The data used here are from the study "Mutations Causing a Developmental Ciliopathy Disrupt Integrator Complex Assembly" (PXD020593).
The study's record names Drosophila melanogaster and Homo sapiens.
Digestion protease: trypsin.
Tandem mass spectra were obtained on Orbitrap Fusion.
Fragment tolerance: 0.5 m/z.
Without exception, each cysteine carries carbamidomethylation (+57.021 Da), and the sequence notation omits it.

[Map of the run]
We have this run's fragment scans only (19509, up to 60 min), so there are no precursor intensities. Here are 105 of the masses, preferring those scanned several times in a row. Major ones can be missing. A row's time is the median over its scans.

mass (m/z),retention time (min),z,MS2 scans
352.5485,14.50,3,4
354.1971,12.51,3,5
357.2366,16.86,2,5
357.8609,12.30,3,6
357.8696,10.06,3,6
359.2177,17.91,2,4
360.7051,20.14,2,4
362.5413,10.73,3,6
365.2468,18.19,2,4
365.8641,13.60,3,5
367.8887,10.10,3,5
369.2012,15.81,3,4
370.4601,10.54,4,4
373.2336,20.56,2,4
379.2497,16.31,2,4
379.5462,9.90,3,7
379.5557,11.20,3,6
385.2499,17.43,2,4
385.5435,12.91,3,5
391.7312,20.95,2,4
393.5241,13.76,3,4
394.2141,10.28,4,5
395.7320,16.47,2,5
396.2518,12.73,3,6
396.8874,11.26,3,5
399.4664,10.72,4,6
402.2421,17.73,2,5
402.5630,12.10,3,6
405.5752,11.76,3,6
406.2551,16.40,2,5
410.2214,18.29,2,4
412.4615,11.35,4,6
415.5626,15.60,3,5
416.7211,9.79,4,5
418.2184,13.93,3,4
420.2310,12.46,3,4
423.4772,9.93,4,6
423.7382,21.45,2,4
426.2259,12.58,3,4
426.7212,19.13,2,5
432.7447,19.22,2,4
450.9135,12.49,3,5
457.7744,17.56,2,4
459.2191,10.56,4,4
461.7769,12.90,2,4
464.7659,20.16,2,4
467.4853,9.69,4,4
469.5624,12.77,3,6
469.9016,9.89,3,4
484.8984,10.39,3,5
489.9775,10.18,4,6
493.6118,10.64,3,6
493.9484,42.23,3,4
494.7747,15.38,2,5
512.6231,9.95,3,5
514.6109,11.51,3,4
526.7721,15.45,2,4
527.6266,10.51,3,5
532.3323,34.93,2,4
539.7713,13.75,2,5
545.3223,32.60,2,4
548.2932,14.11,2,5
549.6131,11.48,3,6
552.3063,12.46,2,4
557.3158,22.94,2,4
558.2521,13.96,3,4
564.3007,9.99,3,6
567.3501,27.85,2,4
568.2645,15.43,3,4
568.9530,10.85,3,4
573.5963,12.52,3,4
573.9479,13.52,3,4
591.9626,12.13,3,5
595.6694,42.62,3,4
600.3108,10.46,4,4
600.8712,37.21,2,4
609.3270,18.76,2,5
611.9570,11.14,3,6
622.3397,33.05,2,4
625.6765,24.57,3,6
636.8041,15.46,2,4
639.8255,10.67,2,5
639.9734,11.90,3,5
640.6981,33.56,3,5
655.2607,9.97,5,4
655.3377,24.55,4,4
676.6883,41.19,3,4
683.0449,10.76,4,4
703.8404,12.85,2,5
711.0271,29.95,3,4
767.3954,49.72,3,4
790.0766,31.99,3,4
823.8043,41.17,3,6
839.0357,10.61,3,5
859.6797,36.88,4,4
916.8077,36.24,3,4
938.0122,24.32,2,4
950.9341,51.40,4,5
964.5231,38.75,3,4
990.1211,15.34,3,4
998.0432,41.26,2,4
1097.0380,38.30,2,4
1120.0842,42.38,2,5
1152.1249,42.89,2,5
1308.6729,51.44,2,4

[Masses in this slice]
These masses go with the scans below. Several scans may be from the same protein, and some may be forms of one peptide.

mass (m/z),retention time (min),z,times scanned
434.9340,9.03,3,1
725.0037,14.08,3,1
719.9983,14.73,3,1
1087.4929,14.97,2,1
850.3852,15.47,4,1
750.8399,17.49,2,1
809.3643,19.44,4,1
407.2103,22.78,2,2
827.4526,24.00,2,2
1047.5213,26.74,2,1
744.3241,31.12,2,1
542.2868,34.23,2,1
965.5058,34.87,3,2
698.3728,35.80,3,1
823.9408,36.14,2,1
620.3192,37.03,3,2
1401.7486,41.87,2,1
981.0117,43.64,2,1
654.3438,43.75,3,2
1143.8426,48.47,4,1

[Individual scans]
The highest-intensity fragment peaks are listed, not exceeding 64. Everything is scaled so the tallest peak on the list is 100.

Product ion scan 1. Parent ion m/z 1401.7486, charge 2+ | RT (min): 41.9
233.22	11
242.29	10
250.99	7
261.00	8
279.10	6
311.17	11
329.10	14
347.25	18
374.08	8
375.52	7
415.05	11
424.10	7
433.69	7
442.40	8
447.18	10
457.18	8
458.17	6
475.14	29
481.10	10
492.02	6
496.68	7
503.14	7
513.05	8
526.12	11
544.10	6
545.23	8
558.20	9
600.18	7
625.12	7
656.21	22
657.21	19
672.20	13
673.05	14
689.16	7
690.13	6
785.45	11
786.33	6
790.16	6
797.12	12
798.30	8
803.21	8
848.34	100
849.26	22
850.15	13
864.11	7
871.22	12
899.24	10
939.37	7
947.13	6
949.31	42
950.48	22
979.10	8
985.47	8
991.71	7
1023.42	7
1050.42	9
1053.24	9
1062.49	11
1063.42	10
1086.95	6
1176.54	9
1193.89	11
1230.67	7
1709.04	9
Best match: IQSIVDFIENGPENALLTPYIQSLK (0.90)
Assignments:
233.22	11	?
242.29	10	?
250.99	7	?
261.00	8	?
279.10	6	?
311.17	11	b3-18
329.10	14	b3
347.25	18	y3
374.08	8	?
375.52	7	?
415.05	11	?
424.10	7	b4-18
433.69	7	?
442.40	8	?
447.18	10	?
457.18	8	y4-18
458.17	6	?
475.14	29	y4
481.10	10	?
492.02	6	?
496.68	7	?
503.14	7	?
513.05	8	?
526.12	11	?
544.10	6	?
545.23	8	?
558.20	9	?
600.18	7	?
625.12	7	?
656.21	22	b6
657.21	19	?
672.20	13	?
673.05	14	?
689.16	7	?
690.13	6	?
785.45	11	?
786.33	6	?
790.16	6	?
797.12	12	?
798.30	8	?
803.21	8	b7
848.34	100	y7
849.26	22	y7+i
850.15	13	?
864.11	7	?
871.22	12	?
899.24	10	b8-17
939.37	7	?
947.13	6	?
949.31	42	y8
950.48	22	y8+i
979.10	8	?
985.47	8	?
991.71	7	?
1023.42	7	?
1050.42	9	?
1053.24	9	?
1062.49	11	y9
1063.42	10	?
1086.95	6	?
1176.54	9	?
1193.89	11	?
1230.67	7	?
1709.04	9	?

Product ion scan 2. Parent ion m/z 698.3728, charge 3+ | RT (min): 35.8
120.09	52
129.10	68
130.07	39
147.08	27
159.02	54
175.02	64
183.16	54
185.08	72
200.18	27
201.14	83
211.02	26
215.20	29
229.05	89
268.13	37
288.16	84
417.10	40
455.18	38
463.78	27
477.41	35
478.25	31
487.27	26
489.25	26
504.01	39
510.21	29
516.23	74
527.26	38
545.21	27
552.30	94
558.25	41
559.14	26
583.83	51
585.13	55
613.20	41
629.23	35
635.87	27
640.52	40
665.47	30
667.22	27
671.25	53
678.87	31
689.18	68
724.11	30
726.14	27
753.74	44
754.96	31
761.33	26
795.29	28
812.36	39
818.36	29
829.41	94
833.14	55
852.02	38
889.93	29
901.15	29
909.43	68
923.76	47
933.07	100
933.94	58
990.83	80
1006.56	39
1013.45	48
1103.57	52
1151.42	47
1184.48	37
Best match: IDSLAEHWQALEALVELR (0.99)
Assignments:
120.09	52	?
129.10	68	?
130.07	39	?
147.08	27	?
159.02	54	imm W
175.02	64	y1
183.16	54	?
185.08	72	?
200.18	27	?
201.14	83	a2
211.02	26	b2-18
215.20	29	b4^2
229.05	89	b2
268.13	37	?
288.16	84	y2
417.10	40	y3
455.18	38	?
463.78	27	?
477.41	35	?
478.25	31	?
487.27	26	?
489.25	26	y12^3
504.01	39	?
510.21	29	?
516.23	74	y4
527.26	38	?
545.21	27	?
552.30	94	?
558.25	41	?
559.14	26	?
583.83	51	?
585.13	55	?
613.20	41	?
629.23	35	b6 or y5
635.87	27	?
640.52	40	?
665.47	30	?
667.22	27	?
671.25	53	?
678.87	31	?
689.18	68	?
724.11	30	?
726.14	27	?
753.74	44	?
754.96	31	?
761.33	26	?
795.29	28	?
812.36	39	?
818.36	29	?
829.41	94	y7
833.14	55	y14^2
852.02	38	?
889.93	29	y15^2
901.15	29	?
909.43	68	?
923.76	47	?
933.07	100	y16^2
933.94	58	?
990.83	80	y17^2
1006.56	39	?
1013.45	48	y9
1103.57	52	?
1151.42	47	b10
1184.48	37	?

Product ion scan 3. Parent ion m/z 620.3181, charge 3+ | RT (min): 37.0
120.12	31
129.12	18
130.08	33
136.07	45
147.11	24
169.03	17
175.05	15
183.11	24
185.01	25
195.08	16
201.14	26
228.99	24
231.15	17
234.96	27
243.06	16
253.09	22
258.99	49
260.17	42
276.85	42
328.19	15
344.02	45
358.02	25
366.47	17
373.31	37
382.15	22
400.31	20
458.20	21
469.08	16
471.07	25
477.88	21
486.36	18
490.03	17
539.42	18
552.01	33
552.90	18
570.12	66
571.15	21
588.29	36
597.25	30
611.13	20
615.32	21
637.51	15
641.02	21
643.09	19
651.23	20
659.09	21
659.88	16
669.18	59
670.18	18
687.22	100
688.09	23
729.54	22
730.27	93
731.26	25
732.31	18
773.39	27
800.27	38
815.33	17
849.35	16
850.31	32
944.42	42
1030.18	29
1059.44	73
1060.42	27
Best match: HDFSTVLDDVDELLLK (0.99)
Assignments:
120.12	31	imm F
129.12	18	?
130.08	33	?
136.07	45	?
147.11	24	y1
169.03	17	?
175.05	15	?
183.11	24	?
185.01	25	?
195.08	16	?
201.14	26	?
228.99	24	?
231.15	17	?
234.96	27	?
243.06	16	y2-17
253.09	22	b2
258.99	49	?
260.17	42	?
276.85	42	?
328.19	15	?
344.02	45	b6^2
358.02	25	?
366.47	17	?
373.31	37	y3
382.15	22	b3-18
400.31	20	?
458.20	21	b8^2
469.08	16	b4-18
471.07	25	?
477.88	21	?
486.36	18	y4
490.03	17	?
539.42	18	?
552.01	33	?
552.90	18	?
570.12	66	b5-18
571.15	21	b5-18+i
588.29	36	b5
597.25	30	?
611.13	20	?
615.32	21	y5
637.51	15	?
641.02	21	?
643.09	19	?
651.23	20	?
659.09	21	?
659.88	16	?
669.18	59	b6-18
670.18	18	b6-18+i
687.22	100	b6 or b12^2
688.09	23	?
729.54	22	?
730.27	93	y6 or y13^2
731.26	25	?
732.31	18	?
773.39	27	?
800.27	38	b7 or b14^2
815.33	17	?
849.35	16	?
850.31	32	?
944.42	42	y8
1030.18	29	b9
1059.44	73	y9
1060.42	27	y9+i

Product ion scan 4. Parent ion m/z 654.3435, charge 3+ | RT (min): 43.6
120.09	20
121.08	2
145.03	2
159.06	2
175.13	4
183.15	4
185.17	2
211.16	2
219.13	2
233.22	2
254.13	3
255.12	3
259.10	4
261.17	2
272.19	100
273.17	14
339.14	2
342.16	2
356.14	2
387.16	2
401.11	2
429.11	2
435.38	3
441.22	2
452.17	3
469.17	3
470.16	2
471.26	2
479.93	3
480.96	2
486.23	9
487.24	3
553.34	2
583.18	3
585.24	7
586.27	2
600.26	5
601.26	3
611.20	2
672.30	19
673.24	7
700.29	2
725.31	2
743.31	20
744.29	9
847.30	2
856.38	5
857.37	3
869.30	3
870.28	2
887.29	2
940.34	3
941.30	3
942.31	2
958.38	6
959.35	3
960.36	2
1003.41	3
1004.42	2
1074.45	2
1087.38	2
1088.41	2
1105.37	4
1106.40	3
Best match: SGNPIMSTVAFLASVVDPR (0.99)
Assignments:
120.09	20	imm F
121.08	2	?
145.03	2	b2
159.06	2	?
175.13	4	y1
183.15	4	?
185.17	2	?
211.16	2	?
219.13	2	?
233.22	2	?
254.13	3	y2-18
255.12	3	?
259.10	4	b3
261.17	2	?
272.19	100	y2
273.17	14	?
339.14	2	?
342.16	2	?
356.14	2	b4
387.16	2	y3
401.11	2	?
429.11	2	?
435.38	3	?
441.22	2	?
452.17	3	b5-17
469.17	3	?
470.16	2	?
471.26	2	?
479.93	3	?
480.96	2	?
486.23	9	y4
487.24	3	y4+i
553.34	2	?
583.18	3	b6-17
585.24	7	y5
586.27	2	y5+i
600.26	5	b6
601.26	3	?
611.20	2	?
672.30	19	y6
673.24	7	y6+i
700.29	2	?
725.31	2	?
743.31	20	y7
744.29	9	y7+i
847.30	2	?
856.38	5	y8
857.37	3	y8+i
869.30	3	b9-18
870.28	2	b9-18+i
887.29	2	?
940.34	3	?
941.30	3	?
942.31	2	?
958.38	6	b10
959.35	3	b10+i
960.36	2	?
1003.41	3	y9
1004.42	2	y9+i
1074.45	2	y10
1087.38	2	?
1088.41	2	b11-17
1105.37	4	b11
1106.40	3	b11+i

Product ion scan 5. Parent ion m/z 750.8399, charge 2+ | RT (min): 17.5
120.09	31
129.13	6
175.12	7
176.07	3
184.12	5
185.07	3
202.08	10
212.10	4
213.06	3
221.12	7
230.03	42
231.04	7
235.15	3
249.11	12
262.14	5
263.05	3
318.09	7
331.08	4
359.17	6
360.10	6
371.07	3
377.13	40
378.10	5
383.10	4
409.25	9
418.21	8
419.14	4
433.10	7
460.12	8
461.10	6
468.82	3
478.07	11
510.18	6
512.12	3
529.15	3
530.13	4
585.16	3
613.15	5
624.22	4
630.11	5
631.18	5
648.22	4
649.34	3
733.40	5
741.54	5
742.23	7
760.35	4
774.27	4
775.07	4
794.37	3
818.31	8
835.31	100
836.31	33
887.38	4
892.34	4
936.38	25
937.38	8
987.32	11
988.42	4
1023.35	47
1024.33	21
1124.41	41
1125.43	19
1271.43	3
Best match: NDFTSTPNNTFSR (0.99)
Assignments:
120.09	31	imm F
129.13	6	?
175.12	7	y1
176.07	3	?
184.12	5	?
185.07	3	?
202.08	10	a2
212.10	4	b2-18
213.06	3	?
221.12	7	?
230.03	42	b2
231.04	7	?
235.15	3	?
249.11	12	?
262.14	5	y2
263.05	3	?
318.09	7	?
331.08	4	?
359.17	6	b3-18
360.10	6	b3-17
371.07	3	?
377.13	40	b3
378.10	5	b3+i
383.10	4	?
409.25	9	y3
418.21	8	y7^2
419.14	4	?
433.10	7	?
460.12	8	b4-18
461.10	6	?
468.82	3	y8^2
478.07	11	b4
510.18	6	y4
512.12	3	?
529.15	3	?
530.13	4	?
585.16	3	?
613.15	5	?
624.22	4	y5
630.11	5	?
631.18	5	?
648.22	4	b6-18
649.34	3	?
733.40	5	?
741.54	5	?
742.23	7	?
760.35	4	?
774.27	4	?
775.07	4	?
794.37	3	?
818.31	8	y7-17
835.31	100	y7
836.31	33	y7+i
887.38	4	?
892.34	4	?
936.38	25	y8
937.38	8	y8+i
987.32	11	?
988.42	4	?
1023.35	47	y9
1024.33	21	y9+i
1124.41	41	y10
1125.43	19	y10+i
1271.43	3	y11

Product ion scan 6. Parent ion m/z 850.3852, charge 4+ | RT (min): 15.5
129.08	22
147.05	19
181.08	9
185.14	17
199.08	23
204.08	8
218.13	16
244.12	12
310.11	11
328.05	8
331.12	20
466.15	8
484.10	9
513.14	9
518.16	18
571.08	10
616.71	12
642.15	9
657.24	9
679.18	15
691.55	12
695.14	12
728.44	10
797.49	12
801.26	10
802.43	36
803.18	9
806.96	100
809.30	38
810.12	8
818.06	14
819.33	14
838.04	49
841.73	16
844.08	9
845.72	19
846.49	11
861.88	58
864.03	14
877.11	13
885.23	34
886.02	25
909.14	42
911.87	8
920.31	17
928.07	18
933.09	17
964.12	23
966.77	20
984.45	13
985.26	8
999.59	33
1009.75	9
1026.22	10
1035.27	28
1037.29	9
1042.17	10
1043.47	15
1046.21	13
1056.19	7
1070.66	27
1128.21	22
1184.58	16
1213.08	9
Best match: SSPTETAAAASGGEVDIKTEDSSGDGETKDGTEAK (0.99)
Assignments:
129.08	22	y1-18
147.05	19	y1
181.08	9	?
185.14	17	?
199.08	23	?
204.08	8	?
218.13	16	y2
244.12	12	a3
310.11	11	?
328.05	8	?
331.12	20	?
466.15	8	?
484.10	9	b5-18
513.14	9	?
518.16	18	y10^2
571.08	10	?
616.71	12	?
642.15	9	?
657.24	9	?
679.18	15	?
691.55	12	y14^2
695.14	12	y20^3
728.44	10	?
797.49	12	?
801.26	10	?
802.43	36	?
803.18	9	?
806.96	100	?
809.30	38	y24^3
810.12	8	?
818.06	14	?
819.33	14	?
838.04	49	y25^3
841.73	16	?
844.08	9	?
845.72	19	?
846.49	11	?
861.88	58	y26^3
864.03	14	y17^2
877.11	13	?
885.23	34	?
886.02	25	?
909.14	42	y28^3
911.87	8	?
920.31	17	?
928.07	18	y18^2
933.09	17	?
964.12	23	?
966.77	20	?
984.45	13	y19^2 or b31^3
985.26	8	?
999.59	33	?
1009.75	9	b21^2 or y31^3
1026.22	10	?
1035.27	28	y10
1037.29	9	?
1042.17	10	y20^2
1043.47	15	?
1046.21	13	?
1056.19	7	?
1070.66	27	?
1128.21	22	?
1184.58	16	y23^2
1213.08	9	y24^2

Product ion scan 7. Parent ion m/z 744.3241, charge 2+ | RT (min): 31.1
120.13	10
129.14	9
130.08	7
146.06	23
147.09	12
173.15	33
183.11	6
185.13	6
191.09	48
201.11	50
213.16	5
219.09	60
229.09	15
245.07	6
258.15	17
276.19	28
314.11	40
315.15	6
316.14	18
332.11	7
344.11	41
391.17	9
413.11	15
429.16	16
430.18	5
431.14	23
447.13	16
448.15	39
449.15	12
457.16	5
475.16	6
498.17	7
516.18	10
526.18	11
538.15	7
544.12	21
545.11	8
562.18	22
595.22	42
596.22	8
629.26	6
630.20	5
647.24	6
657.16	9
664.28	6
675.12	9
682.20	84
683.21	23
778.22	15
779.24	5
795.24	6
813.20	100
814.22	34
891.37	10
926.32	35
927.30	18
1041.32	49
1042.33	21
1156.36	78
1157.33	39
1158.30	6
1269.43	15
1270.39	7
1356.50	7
Best match: MSIDDIMSFGDEK (0.99)
Assignments:
120.13	10	imm F
129.14	9	?
130.08	7	?
146.06	23	?
147.09	12	y1
173.15	33	?
183.11	6	?
185.13	6	?
191.09	48	a2
201.11	50	?
213.16	5	?
219.09	60	b2
229.09	15	?
245.07	6	?
258.15	17	y2-18
276.19	28	y2
314.11	40	b3-18
315.15	6	?
316.14	18	?
332.11	7	b3
344.11	41	?
391.17	9	y3
413.11	15	?
429.16	16	b4-18
430.18	5	?
431.14	23	y4-17
447.13	16	b4
448.15	39	y4
449.15	12	y4+i
457.16	5	?
475.16	6	?
498.17	7	?
516.18	10	?
526.18	11	?
538.15	7	?
544.12	21	b5-18
545.11	8	?
562.18	22	b5
595.22	42	y5
596.22	8	y5+i
629.26	6	?
630.20	5	?
647.24	6	a6
657.16	9	b6-18
664.28	6	y6-18
675.12	9	b6
682.20	84	y6
683.21	23	y6+i
778.22	15	?
779.24	5	?
795.24	6	y7-18
813.20	100	y7
814.22	34	y7+i
891.37	10	?
926.32	35	y8
927.30	18	y8+i
1041.32	49	y9
1042.33	21	y9+i
1156.36	78	y10
1157.33	39	y10+i
1158.30	6	?
1269.43	15	y11
1270.39	7	y11+i
1356.50	7	y12

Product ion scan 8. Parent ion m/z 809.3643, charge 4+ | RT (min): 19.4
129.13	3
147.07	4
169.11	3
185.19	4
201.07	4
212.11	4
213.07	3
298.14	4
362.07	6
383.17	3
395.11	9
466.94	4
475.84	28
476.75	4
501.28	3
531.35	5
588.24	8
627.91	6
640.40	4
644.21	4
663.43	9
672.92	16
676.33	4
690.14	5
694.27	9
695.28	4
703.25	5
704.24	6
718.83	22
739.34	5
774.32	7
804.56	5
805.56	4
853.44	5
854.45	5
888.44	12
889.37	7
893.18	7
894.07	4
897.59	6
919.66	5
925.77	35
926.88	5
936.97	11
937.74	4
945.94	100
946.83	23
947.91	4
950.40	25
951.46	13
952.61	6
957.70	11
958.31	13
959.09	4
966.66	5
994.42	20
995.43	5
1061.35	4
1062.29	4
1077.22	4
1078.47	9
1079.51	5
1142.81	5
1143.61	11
Best match: SRNDDDDEDLTRDLDDPPAEPNVQEVHK (0.99)
Assignments:
129.13	3	y1-18
147.07	4	y1
169.11	3	?
185.19	4	?
201.07	4	?
212.11	4	?
213.07	3	?
298.14	4	?
362.07	6	?
383.17	3	y3
395.11	9	?
466.94	4	?
475.84	28	y8^2
476.75	4	?
501.28	3	?
531.35	5	?
588.24	8	b5
627.91	6	?
640.40	4	y5
644.21	4	?
663.43	9	b17^3
672.92	16	y12^2
676.33	4	?
690.14	5	?
694.27	9	?
695.28	4	?
703.25	5	b6
704.24	6	?
718.83	22	?
739.34	5	y6
774.32	7	b13^2
804.56	5	?
805.56	4	?
853.44	5	y7
854.45	5	?
888.44	12	b15^2
889.37	7	?
893.18	7	?
894.07	4	?
897.59	6	?
919.66	5	?
925.77	35	?
926.88	5	?
936.97	11	b16-18^2
937.74	4	?
945.94	100	b16^2
946.83	23	?
947.91	4	?
950.40	25	y8
951.46	13	y8+i
952.61	6	?
957.70	11	?
958.31	13	?
959.09	4	?
966.66	5	?
994.42	20	b17^2
995.43	5	?
1061.35	4	?
1062.29	4	?
1077.22	4	?
1078.47	9	b19^2
1079.51	5	?
1142.81	5	?
1143.61	11	?

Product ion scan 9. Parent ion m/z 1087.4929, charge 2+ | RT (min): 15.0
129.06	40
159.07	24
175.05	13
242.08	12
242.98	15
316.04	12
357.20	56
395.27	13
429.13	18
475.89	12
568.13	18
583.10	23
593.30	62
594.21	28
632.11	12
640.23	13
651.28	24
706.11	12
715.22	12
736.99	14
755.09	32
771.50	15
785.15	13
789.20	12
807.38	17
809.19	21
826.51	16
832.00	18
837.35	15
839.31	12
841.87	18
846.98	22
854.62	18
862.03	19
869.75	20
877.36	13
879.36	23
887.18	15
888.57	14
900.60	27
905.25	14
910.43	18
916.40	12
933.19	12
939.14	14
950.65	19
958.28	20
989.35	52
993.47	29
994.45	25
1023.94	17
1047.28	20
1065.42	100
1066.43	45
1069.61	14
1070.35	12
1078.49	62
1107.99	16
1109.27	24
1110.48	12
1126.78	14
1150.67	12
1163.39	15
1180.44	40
Best match: STWETNKFN(+0.98)GEGGGDGGGFKK (0.90)
Assignments:
129.06	40	y1-18
159.07	24	imm W
175.05	13	?
242.08	12	?
242.98	15	?
316.04	12	?
357.20	56	b3-18
395.27	13	?
429.13	18	?
475.89	12	?
568.13	18	?
583.10	23	?
593.30	62	y6
594.21	28	y6+i
632.11	12	?
640.23	13	?
651.28	24	?
706.11	12	?
715.22	12	?
736.99	14	?
755.09	32	?
771.50	15	?
785.15	13	?
789.20	12	?
807.38	17	?
809.19	21	?
826.51	16	?
832.00	18	?
837.35	15	?
839.31	12	?
841.87	18	?
846.98	22	?
854.62	18	?
862.03	19	?
869.75	20	?
877.36	13	?
879.36	23	y10
887.18	15	?
888.57	14	?
900.60	27	y18^2
905.25	14	?
910.43	18	?
916.40	12	?
933.19	12	?
939.14	14	?
950.65	19	?
958.28	20	?
989.35	52	?
993.47	29	y19^2
994.45	25	b8
1023.94	17	?
1047.28	20	?
1065.42	100	y12
1066.43	45	y12+i
1069.61	14	?
1070.35	12	?
1078.49	62	precursor-18^2
1107.99	16	?
1109.27	24	?
1110.48	12	?
1126.78	14	?
1150.67	12	?
1163.39	15	y13-17
1180.44	40	y13

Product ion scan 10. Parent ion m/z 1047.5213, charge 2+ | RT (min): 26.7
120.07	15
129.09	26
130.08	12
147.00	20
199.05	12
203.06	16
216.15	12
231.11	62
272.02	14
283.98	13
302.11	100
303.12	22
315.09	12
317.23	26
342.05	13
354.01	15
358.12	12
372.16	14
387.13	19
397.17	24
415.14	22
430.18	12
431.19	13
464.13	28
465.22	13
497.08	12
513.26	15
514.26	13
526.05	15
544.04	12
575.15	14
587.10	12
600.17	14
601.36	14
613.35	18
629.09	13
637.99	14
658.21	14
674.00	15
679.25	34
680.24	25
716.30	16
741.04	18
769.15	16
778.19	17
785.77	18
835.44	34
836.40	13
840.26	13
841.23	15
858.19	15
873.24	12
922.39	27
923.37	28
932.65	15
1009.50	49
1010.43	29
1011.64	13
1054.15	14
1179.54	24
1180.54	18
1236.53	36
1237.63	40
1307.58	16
Best match: TEALEN(+0.98)GAAGGLSSGVSQFGLK (0.90)
Assignments:
120.07	15	imm F
129.09	26	y1-18
130.08	12	?
147.00	20	y1
199.05	12	?
203.06	16	a2
216.15	12	?
231.11	62	b2
272.02	14	?
283.98	13	b3-18
302.11	100	b3
303.12	22	?
315.09	12	?
317.23	26	y3
342.05	13	?
354.01	15	?
358.12	12	?
372.16	14	?
387.13	19	a4
397.17	24	b4-18
415.14	22	b4
430.18	12	?
431.19	13	?
464.13	28	y4
465.22	13	?
497.08	12	?
513.26	15	?
514.26	13	?
526.05	15	b5-18
544.04	12	b5
575.15	14	y5-17
587.10	12	?
600.17	14	?
601.36	14	?
613.35	18	?
629.09	13	?
637.99	14	?
658.21	14	?
674.00	15	?
679.25	34	y6
680.24	25	?
716.30	16	b7
741.04	18	?
769.15	16	b8-18
778.19	17	y7
785.77	18	?
835.44	34	y8
836.40	13	y8+i
840.26	13	b9-18
841.23	15	b9-17
858.19	15	b9
873.24	12	?
922.39	27	y9
923.37	28	?
932.65	15	y20^2
1009.50	49	y10
1010.43	29	y10+i
1011.64	13	?
1054.15	14	?
1179.54	24	y12
1180.54	18	y12+i
1236.53	36	y13
1237.63	40	?
1307.58	16	y14

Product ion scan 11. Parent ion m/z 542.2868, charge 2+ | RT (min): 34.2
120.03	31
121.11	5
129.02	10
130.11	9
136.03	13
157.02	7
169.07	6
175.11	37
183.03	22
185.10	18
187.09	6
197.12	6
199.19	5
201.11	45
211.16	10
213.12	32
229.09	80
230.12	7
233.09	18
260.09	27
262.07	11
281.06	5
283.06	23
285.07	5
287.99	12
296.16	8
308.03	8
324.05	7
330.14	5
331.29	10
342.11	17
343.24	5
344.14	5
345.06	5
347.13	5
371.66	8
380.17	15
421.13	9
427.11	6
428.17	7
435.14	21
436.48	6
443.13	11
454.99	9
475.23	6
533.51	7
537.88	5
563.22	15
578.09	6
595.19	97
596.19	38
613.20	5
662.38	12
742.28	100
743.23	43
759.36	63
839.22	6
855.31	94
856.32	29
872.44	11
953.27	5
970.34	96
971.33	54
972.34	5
Best match: IDLFCFLR (0.99)
Assignments:
120.03	31	imm F
121.11	5	?
129.02	10	?
130.11	9	?
136.03	13	?
157.02	7	y1-18
169.07	6	?
175.11	37	y1
183.03	22	?
185.10	18	?
187.09	6	?
197.12	6	?
199.19	5	?
201.11	45	a2
211.16	10	?
213.12	32	?
229.09	80	b2
230.12	7	?
233.09	18	?
260.09	27	?
262.07	11	?
281.06	5	?
283.06	23	?
285.07	5	?
287.99	12	y2
296.16	8	?
308.03	8	?
324.05	7	b3-18
330.14	5	?
331.29	10	?
342.11	17	b3
343.24	5	?
344.14	5	?
345.06	5	?
347.13	5	?
371.66	8	y5^2
380.17	15	?
421.13	9	?
427.11	6	?
428.17	7	y6^2
435.14	21	y3
436.48	6	?
443.13	11	?
454.99	9	?
475.23	6	?
533.51	7	?
537.88	5	?
563.22	15	?
578.09	6	y4-17
595.19	97	y4
596.19	38	y4+i
613.20	5	?
662.38	12	?
742.28	100	y5
743.23	43	y5+i
759.36	63	?
839.22	6	?
855.31	94	y6
856.32	29	y6+i
872.44	11	?
953.27	5	y7-17
970.34	96	y7
971.33	54	y7+i
972.34	5	?

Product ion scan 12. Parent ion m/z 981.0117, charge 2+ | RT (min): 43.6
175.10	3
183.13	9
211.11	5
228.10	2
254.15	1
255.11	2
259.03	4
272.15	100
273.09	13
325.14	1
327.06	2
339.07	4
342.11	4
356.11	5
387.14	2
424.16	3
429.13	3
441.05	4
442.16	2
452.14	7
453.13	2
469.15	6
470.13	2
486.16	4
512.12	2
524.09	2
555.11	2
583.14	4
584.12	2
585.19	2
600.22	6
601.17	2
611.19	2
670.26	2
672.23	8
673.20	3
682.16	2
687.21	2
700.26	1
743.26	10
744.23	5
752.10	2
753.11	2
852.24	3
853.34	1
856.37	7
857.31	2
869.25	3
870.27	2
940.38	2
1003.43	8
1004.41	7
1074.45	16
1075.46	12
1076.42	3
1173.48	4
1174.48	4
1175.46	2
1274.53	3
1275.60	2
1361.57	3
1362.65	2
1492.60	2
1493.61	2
Same neutral mass as scan 4, in a different charge state and at about the same time. Recurring here: scan 4's y3, y4, y5, y6, y7, y8, y9 and y10.
Best match: SGNPIMSTVAFLASVVDPR (0.99)
Assignments:
175.10	3	y1
183.13	9	?
211.11	5	?
228.10	2	?
254.15	1	?
255.11	2	?
259.03	4	b3
272.15	100	y2
273.09	13	?
325.14	1	?
327.06	2	?
339.07	4	b4-17
342.11	4	?
356.11	5	b4
387.14	2	y3
424.16	3	?
429.13	3	?
441.05	4	a5
442.16	2	?
452.14	7	b5-17
453.13	2	b5-17+i
469.15	6	?
470.13	2	?
486.16	4	y4
512.12	2	?
524.09	2	?
555.11	2	?
583.14	4	b6-17
584.12	2	?
585.19	2	y5
600.22	6	b6
601.17	2	b6+i
611.19	2	?
670.26	2	?
672.23	8	y6
673.20	3	y6+i
682.16	2	?
687.21	2	b7
700.26	1	?
743.26	10	y7
744.23	5	y7+i
752.10	2	?
753.11	2	?
852.24	3	?
853.34	1	?
856.37	7	y8
857.31	2	y8+i
869.25	3	b9-18
870.27	2	?
940.38	2	b10-18
1003.43	8	y9
1004.41	7	?
1074.45	16	y10
1075.46	12	y10+i
1076.42	3	?
1173.48	4	y11
1174.48	4	?
1175.46	2	?
1274.53	3	y12
1275.60	2	y12+i
1361.57	3	y13
1362.65	2	y13+i
1492.60	2	?
1493.61	2	?

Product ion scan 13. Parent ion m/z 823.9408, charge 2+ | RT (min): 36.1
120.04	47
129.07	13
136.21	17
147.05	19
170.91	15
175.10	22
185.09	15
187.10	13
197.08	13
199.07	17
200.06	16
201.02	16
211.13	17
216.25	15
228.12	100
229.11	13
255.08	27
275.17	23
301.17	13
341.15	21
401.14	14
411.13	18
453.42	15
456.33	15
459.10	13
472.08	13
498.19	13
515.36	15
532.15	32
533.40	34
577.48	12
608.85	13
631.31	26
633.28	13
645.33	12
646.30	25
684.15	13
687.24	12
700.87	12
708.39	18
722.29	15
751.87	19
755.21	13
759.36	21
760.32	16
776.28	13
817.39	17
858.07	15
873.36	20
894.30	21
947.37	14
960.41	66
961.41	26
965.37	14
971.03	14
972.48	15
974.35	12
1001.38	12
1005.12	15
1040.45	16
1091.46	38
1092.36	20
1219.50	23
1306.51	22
Best match: LNLSQMSNLMNLLR (0.99)
Assignments:
120.04	47	?
129.07	13	?
136.21	17	?
147.05	19	?
170.91	15	?
175.10	22	y1
185.09	15	?
187.10	13	?
197.08	13	?
199.07	17	?
200.06	16	?
201.02	16	?
211.13	17	?
216.25	15	?
228.12	100	b2
229.11	13	?
255.08	27	?
275.17	23	?
301.17	13	?
341.15	21	b3
401.14	14	y3
411.13	18	b4-17
453.42	15	?
456.33	15	?
459.10	13	?
472.08	13	?
498.19	13	y4-17
515.36	15	y4
532.15	32	?
533.40	34	?
577.48	12	?
608.85	13	?
631.31	26	?
633.28	13	?
645.33	12	?
646.30	25	y5
684.15	13	?
687.24	12	b6
700.87	12	?
708.39	18	?
722.29	15	?
751.87	19	?
755.21	13	?
759.36	21	y6
760.32	16	?
776.28	13	?
817.39	17	?
858.07	15	?
873.36	20	y7
894.30	21	?
947.37	14	?
960.41	66	y8
961.41	26	y8+i
965.37	14	?
971.03	14	?
972.48	15	?
974.35	12	?
1001.38	12	b9
1005.12	15	?
1040.45	16	?
1091.46	38	y9
1092.36	20	y9+i
1219.50	23	y10
1306.51	22	y11

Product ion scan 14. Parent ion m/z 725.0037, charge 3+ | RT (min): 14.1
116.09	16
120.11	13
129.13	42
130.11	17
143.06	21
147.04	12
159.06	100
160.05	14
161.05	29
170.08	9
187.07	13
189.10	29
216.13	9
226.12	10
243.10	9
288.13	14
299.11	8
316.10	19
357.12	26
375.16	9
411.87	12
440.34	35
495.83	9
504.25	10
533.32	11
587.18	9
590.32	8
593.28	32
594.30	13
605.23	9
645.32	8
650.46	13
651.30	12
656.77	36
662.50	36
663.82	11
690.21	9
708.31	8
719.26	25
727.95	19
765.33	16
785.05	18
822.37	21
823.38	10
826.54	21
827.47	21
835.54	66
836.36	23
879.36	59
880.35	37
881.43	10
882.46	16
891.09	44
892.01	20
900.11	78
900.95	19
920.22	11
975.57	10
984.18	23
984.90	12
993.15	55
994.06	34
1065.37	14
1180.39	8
Relative to scan 9, this peptide measures about 0.98 Da lighter. Recurring here: that scan's y6, y10, y12, y18^2 and y19^2.
Best match: STWETNKFNGEGGGDGGGFKK (0.99)
Assignments:
116.09	16	?
120.11	13	imm F
129.13	42	y1-18
130.11	17	?
143.06	21	?
147.04	12	y1
159.06	100	imm W
160.05	14	?
161.05	29	a2
170.08	9	?
187.07	13	?
189.10	29	b2
216.13	9	?
226.12	10	?
243.10	9	?
288.13	14	?
299.11	8	?
316.10	19	?
357.12	26	b3-18
375.16	9	b3
411.87	12	y9^2
440.34	35	y10^2
495.83	9	y11-18^2
504.25	10	b4
533.32	11	y12^2
587.18	9	b5-18
590.32	8	y13^2
593.28	32	y6
594.30	13	y6+i
605.23	9	b5
645.32	8	?
650.46	13	?
651.30	12	?
656.77	36	?
662.50	36	y19^3
663.82	11	y14^2
690.21	9	?
708.31	8	y7
719.26	25	b6
727.95	19	y15^2
765.33	16	y8
785.05	18	y16^2
822.37	21	y9
823.38	10	y9+i
826.54	21	y17-18^2
827.47	21	?
835.54	66	y17^2
836.36	23	?
879.36	59	y10
880.35	37	y10+i
881.43	10	?
882.46	16	?
891.09	44	?
892.01	20	?
900.11	78	y18^2
900.95	19	?
920.22	11	?
975.57	10	?
984.18	23	?
984.90	12	?
993.15	55	y19^2
994.06	34	?
1065.37	14	y12
1180.39	8	?

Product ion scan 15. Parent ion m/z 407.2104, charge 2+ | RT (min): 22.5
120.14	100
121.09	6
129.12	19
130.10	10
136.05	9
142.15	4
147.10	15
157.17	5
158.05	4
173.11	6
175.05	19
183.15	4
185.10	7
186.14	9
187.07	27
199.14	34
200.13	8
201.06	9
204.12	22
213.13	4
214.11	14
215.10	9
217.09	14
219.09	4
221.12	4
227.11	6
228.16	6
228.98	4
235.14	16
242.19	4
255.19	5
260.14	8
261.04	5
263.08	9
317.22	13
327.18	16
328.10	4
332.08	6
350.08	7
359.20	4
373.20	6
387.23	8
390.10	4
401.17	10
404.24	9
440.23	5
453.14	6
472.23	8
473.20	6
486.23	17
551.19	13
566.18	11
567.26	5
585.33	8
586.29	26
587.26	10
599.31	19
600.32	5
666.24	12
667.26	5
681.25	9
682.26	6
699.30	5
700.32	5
Best match: FDFSIGK (0.95)
Assignments:
120.14	100	?
121.09	6	?
129.12	19	y1-18
130.10	10	?
136.05	9	?
142.15	4	?
147.10	15	y1
157.17	5	?
158.05	4	?
173.11	6	?
175.05	19	?
183.15	4	?
185.10	7	?
186.14	9	y2-18
187.07	27	y2-17
199.14	34	?
200.13	8	?
201.06	9	?
204.12	22	y2
213.13	4	?
214.11	14	?
215.10	9	?
217.09	14	?
219.09	4	?
221.12	4	?
227.11	6	?
228.16	6	?
228.98	4	?
235.14	16	a2
242.19	4	?
255.19	5	?
260.14	8	?
261.04	5	?
263.08	9	b2
317.22	13	y3
327.18	16	?
328.10	4	?
332.08	6	?
350.08	7	?
359.20	4	?
373.20	6	?
387.23	8	y4-17
390.10	4	?
401.17	10	?
404.24	9	y4
440.23	5	?
453.14	6	?
472.23	8	?
473.20	6	?
486.23	17	?
551.19	13	y5
566.18	11	?
567.26	5	?
585.33	8	?
586.29	26	?
587.26	10	?
599.31	19	?
600.32	5	?
666.24	12	y6
667.26	5	?
681.25	9	?
682.26	6	?
699.30	5	?
700.32	5	?

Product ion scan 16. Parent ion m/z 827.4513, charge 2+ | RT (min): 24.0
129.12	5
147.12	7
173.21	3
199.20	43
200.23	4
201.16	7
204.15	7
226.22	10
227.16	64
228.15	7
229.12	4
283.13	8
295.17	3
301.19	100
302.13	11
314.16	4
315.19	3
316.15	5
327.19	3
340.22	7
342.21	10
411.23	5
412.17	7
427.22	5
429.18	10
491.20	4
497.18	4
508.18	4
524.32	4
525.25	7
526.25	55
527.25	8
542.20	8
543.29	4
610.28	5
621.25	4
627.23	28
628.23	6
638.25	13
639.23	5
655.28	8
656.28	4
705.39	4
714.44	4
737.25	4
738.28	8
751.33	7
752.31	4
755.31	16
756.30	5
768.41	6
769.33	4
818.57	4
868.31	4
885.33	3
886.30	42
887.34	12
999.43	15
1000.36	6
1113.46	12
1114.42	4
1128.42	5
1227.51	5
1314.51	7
Best match: ILLSNNLMQTPQPGK (0.99)
Assignments:
129.12	5	?
147.12	7	y1
173.21	3	?
199.20	43	a2
200.23	4	?
201.16	7	?
204.15	7	y2
226.22	10	?
227.16	64	b2
228.15	7	?
229.12	4	?
283.13	8	y3-18
295.17	3	?
301.19	100	y3
302.13	11	?
314.16	4	?
315.19	3	?
316.15	5	?
327.19	3	?
340.22	7	b3
342.21	10	?
411.23	5	y4-18
412.17	7	y4-17
427.22	5	b4
429.18	10	y4
491.20	4	?
497.18	4	?
508.18	4	y5-18
524.32	4	b5-17
525.25	7	?
526.25	55	y5
527.25	8	y5+i
542.20	8	?
543.29	4	?
610.28	5	y6-17
621.25	4	?
627.23	28	y6
628.23	6	y6+i
638.25	13	b6-17
639.23	5	b6-17+i
655.28	8	b6
656.28	4	b6+i
705.39	4	?
714.44	4	y13^2
737.25	4	y7-18
738.28	8	y7-17
751.33	7	b7-17
752.31	4	b7-17+i
755.31	16	y7
756.30	5	y7+i
768.41	6	b7
769.33	4	?
818.57	4	?
868.31	4	y8-18
885.33	3	?
886.30	42	y8
887.34	12	y8+i
999.43	15	y9
1000.36	6	y9+i
1113.46	12	y10
1114.42	4	y10+i
1128.42	5	b10
1227.51	5	y11
1314.51	7	y12

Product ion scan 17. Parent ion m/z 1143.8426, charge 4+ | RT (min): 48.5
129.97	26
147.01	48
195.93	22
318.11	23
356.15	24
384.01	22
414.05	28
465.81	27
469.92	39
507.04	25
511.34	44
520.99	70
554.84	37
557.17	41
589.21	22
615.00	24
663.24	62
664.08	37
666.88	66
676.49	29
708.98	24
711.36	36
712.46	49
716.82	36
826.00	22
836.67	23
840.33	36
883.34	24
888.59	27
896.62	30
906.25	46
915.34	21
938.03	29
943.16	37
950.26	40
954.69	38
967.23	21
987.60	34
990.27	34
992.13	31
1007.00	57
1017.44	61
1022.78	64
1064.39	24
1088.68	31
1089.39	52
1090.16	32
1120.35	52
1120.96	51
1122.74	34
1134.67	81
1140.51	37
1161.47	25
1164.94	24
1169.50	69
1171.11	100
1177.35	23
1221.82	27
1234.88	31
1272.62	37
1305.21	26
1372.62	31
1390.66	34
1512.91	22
Best match: no peptide assigned

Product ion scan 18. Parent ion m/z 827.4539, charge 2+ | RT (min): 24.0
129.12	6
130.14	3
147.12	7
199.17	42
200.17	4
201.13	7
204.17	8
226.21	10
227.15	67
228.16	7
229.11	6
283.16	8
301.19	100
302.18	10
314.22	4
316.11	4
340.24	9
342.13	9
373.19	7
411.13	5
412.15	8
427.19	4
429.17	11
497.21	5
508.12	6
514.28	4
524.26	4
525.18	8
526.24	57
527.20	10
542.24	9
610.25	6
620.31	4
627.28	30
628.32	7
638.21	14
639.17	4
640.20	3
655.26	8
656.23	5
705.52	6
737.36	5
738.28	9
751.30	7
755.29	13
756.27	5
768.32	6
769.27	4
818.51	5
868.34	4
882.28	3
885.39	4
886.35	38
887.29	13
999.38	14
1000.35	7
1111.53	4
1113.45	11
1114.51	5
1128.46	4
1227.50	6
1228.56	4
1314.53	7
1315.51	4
Same precursor as scan 16 and at about the same time. The peaks in common include that scan's y5, y6, y7, y8, y9, y10, y11 and y12.
Best match: ILLSNNLMQTPQPGK (0.99)
Assignments:
129.12	6	y1-18
130.14	3	?
147.12	7	y1
199.17	42	a2
200.17	4	?
201.13	7	?
204.17	8	y2
226.21	10	?
227.15	67	b2
228.16	7	?
229.11	6	?
283.16	8	y3-18
301.19	100	y3
302.18	10	?
314.22	4	?
316.11	4	?
340.24	9	b3
342.13	9	?
373.19	7	?
411.13	5	y4-18
412.15	8	y4-17
427.19	4	b4
429.17	11	y4
497.21	5	?
508.12	6	y5-18
514.28	4	?
524.26	4	b5-17
525.18	8	?
526.24	57	y5
527.20	10	y5+i
542.24	9	?
610.25	6	y6-17
620.31	4	?
627.28	30	y6
628.32	7	y6+i
638.21	14	b6-17
639.17	4	b6-17+i
640.20	3	?
655.26	8	b6
656.23	5	?
705.52	6	?
737.36	5	y7-18
738.28	9	y7-17
751.30	7	b7-17
755.29	13	y7
756.27	5	y7+i
768.32	6	b7
769.27	4	?
818.51	5	precursor-18^2
868.34	4	y8-18
882.28	3	?
885.39	4	?
886.35	38	y8
887.29	13	y8+i
999.38	14	y9
1000.35	7	y9+i
1111.53	4	b10-17
1113.45	11	y10
1114.51	5	y10+i
1128.46	4	b10
1227.50	6	y11
1228.56	4	y11+i
1314.53	7	y12
1315.51	4	y12+i

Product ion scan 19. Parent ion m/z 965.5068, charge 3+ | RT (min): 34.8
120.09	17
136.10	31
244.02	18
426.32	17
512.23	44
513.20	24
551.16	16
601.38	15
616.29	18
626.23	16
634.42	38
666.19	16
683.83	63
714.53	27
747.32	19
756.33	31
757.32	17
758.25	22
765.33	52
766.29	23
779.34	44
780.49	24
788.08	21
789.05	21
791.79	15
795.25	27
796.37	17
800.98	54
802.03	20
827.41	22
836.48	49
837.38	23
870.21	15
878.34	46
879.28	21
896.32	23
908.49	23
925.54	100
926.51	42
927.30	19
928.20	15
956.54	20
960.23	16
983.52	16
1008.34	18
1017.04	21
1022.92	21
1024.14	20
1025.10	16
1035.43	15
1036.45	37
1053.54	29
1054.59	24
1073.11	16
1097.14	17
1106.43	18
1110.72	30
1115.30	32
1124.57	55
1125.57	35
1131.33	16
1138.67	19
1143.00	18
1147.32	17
Best match: HVFQPDATQQDVYAAVAQPLVENLLK (0.99)
Assignments:
120.09	17	imm F
136.10	31	imm Y
244.02	18	?
426.32	17	?
512.23	44	b4
513.20	24	?
551.16	16	?
601.38	15	?
616.29	18	y5
626.23	16	?
634.42	38	b11^2
666.19	16	?
683.83	63	y13^2 or b12^2
714.53	27	?
747.32	19	?
756.33	31	?
757.32	17	?
758.25	22	?
765.33	52	b13^2 or y14^2
766.29	23	?
779.34	44	?
780.49	24	?
788.08	21	?
789.05	21	?
791.79	15	b14-18^2
795.25	27	b7
796.37	17	b7+i
800.98	54	b14^2
802.03	20	?
827.41	22	b15-18^2
836.48	49	b15^2
837.38	23	?
870.21	15	?
878.34	46	b8-18
879.28	21	?
896.32	23	b8
908.49	23	y8-17
925.54	100	y8
926.51	42	y8+i
927.30	19	?
928.20	15	?
956.54	20	?
960.23	16	?
983.52	16	?
1008.34	18	?
1017.04	21	?
1022.92	21	?
1024.14	20	?
1025.10	16	?
1035.43	15	?
1036.45	37	?
1053.54	29	y9
1054.59	24	y9+i
1073.11	16	?
1097.14	17	?
1106.43	18	?
1110.72	30	?
1115.30	32	?
1124.57	55	y10
1125.57	35	y10+i
1131.33	16	?
1138.67	19	?
1143.00	18	?
1147.32	17	?

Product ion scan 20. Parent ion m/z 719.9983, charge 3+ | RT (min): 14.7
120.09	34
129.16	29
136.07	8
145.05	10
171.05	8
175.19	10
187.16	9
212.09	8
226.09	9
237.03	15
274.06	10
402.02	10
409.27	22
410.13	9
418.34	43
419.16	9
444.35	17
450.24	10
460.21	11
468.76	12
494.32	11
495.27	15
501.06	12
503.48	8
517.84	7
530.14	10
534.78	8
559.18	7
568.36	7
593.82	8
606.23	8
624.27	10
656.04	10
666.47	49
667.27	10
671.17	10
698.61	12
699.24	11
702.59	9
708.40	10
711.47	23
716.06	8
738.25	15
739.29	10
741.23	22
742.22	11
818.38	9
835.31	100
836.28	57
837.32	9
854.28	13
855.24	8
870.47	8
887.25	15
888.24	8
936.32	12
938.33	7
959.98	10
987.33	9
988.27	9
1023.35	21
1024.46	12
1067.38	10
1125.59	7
Against scan 5, this peptide measures about 657.31 Da heavier. Shared peaks include that scan's y5, y7, y7^2, y8, y8^2 and y9. Moved by the same mass: scan 5's b2 to 887.25 (b8 here).
Best match: SGEQQKNDFTSTPNNTFSR (0.99)
Assignments:
120.09	34	imm F
129.16	29	?
136.07	8	?
145.05	10	b2
171.05	8	?
175.19	10	?
187.16	9	?
212.09	8	?
226.09	9	?
237.03	15	?
274.06	10	b3
402.02	10	b4
409.27	22	?
410.13	9	?
418.34	43	y7^2
419.16	9	?
444.35	17	b8^2
450.24	10	?
460.21	11	?
468.76	12	y8^2
494.32	11	?
495.27	15	?
501.06	12	?
503.48	8	?
517.84	7	b9^2
530.14	10	b5
534.78	8	?
559.18	7	b10-18^2
568.36	7	b10^2
593.82	8	?
606.23	8	y5-18
624.27	10	y5
656.04	10	?
666.47	49	?
667.27	10	?
671.17	10	?
698.61	12	?
699.24	11	?
702.59	9	?
708.40	10	?
711.47	23	?
716.06	8	?
738.25	15	y6
739.29	10	?
741.23	22	?
742.22	11	?
818.38	9	?
835.31	100	y7
836.28	57	y7+i
837.32	9	?
854.28	13	?
855.24	8	?
870.47	8	?
887.25	15	b8
888.24	8	b8+i
936.32	12	y8
938.33	7	?
959.98	10	?
987.33	9	?
988.27	9	?
1023.35	21	y9
1024.46	12	y9+i
1067.38	10	?
1125.59	7	?

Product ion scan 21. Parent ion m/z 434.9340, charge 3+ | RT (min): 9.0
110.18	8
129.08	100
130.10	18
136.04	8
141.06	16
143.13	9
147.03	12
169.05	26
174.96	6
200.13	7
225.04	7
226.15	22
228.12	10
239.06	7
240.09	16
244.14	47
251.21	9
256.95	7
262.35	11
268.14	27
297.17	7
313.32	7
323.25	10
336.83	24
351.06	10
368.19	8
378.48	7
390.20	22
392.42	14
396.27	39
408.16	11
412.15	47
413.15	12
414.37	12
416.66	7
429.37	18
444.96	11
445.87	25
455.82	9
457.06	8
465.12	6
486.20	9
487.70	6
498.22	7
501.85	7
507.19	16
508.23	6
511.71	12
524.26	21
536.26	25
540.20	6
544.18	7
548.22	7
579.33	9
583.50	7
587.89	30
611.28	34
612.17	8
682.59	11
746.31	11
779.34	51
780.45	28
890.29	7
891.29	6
Best match: KPAVQPAAKPAPK (0.99)
Assignments:
110.18	8	?
129.08	100	y1-18
130.10	18	?
136.04	8	?
141.06	16	?
143.13	9	?
147.03	12	y1
169.05	26	?
174.96	6	?
200.13	7	?
225.04	7	?
226.15	22	b2
228.12	10	?
239.06	7	?
240.09	16	?
244.14	47	y2
251.21	9	?
256.95	7	?
262.35	11	?
268.14	27	?
297.17	7	?
313.32	7	?
323.25	10	?
336.83	24	?
351.06	10	?
368.19	8	a4
378.48	7	?
390.20	22	y8^2
392.42	14	y12^3
396.27	39	b4
408.16	11	?
412.15	47	y4
413.15	12	y4+i
414.37	12	?
416.66	7	?
429.37	18	?
444.96	11	?
445.87	25	?
455.82	9	?
457.06	8	?
465.12	6	?
486.20	9	?
487.70	6	?
498.22	7	?
501.85	7	?
507.19	16	b5-17
508.23	6	b5-17+i
511.71	12	?
524.26	21	b5
536.26	25	?
540.20	6	y5
544.18	7	?
548.22	7	?
579.33	9	?
583.50	7	?
587.89	30	y12^2
611.28	34	y6
612.17	8	y6+i
682.59	11	?
746.31	11	?
779.34	51	y8
780.45	28	y8+i
890.29	7	?
891.29	6	?

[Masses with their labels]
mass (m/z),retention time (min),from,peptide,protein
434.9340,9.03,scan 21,KPAVQPAAKPAPK,Nopp140
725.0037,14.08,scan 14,STWETNKFNGEGGGDGGGFKK,Nopp140
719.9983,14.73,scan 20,SGEQQKNDFTSTPNNTFSR,Nopp140
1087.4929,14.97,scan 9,STWETNKFN(+0.98)GEGGGDGGGFKK,Nopp140
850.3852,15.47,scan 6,SSPTETAAAASGGEVDIKTEDSSGDGETKDGTEAK,mor
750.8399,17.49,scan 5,NDFTSTPNNTFSR,Nopp140
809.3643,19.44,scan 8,SRNDDDDEDLTRDLDDPPAEPNVQEVHK,mor
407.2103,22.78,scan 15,FDFSIGK,mor
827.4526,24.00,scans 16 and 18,ILLSNNLMQTPQPGK,Jra
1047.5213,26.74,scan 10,TEALEN(+0.98)GAAGGLSSGVSQFGLK,mor
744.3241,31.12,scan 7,MSIDDIMSFGDEK,mor
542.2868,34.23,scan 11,IDLFCFLR,kst
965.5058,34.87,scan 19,HVFQPDATQQDVYAAVAQPLVENLLK,pav
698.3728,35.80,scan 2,IDSLAEHWQALEALVELR,kst
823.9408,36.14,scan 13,LNLSQMSNLMNLLR,kst
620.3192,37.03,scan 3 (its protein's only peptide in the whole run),HDFSTVLDDVDELLLK,PolZ1 (rests on one peptide)
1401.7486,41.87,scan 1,IQSIVDFIENGPENALLTPYIQSLK,eIF3a
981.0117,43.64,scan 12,SGNPIMSTVAFLASVVDPR,mor
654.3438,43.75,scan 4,SGNPIMSTVAFLASVVDPR,mor
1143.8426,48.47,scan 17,unassigned,-

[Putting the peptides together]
- Scans 2, 11 and 13: 3 peptides of Karst, isoform E (kst, A8JNJ6, Drosophila melanogaster). These scans cover residues 544-557, 737-754 and 2187-2194 of its 4337 residues.
- Scans 4, 6, 7, 8, 10, 12 and 15: 6 peptides of Brahma associated protein 155 kDa (mor, Q9VF03, Drosophila melanogaster). These scans cover residues 113-119, 280-292, 335-362, 611-632, 723-741 and 889-923 of its 1209 residues.
- Scans 5, 9, 14, 20 and 21: 4 peptides of Nopp140, isoform E (Nopp140, M9PFZ1, Drosophila melanogaster). These scans cover residues 240-252, 579-597 and 662-682 of its 773 residues.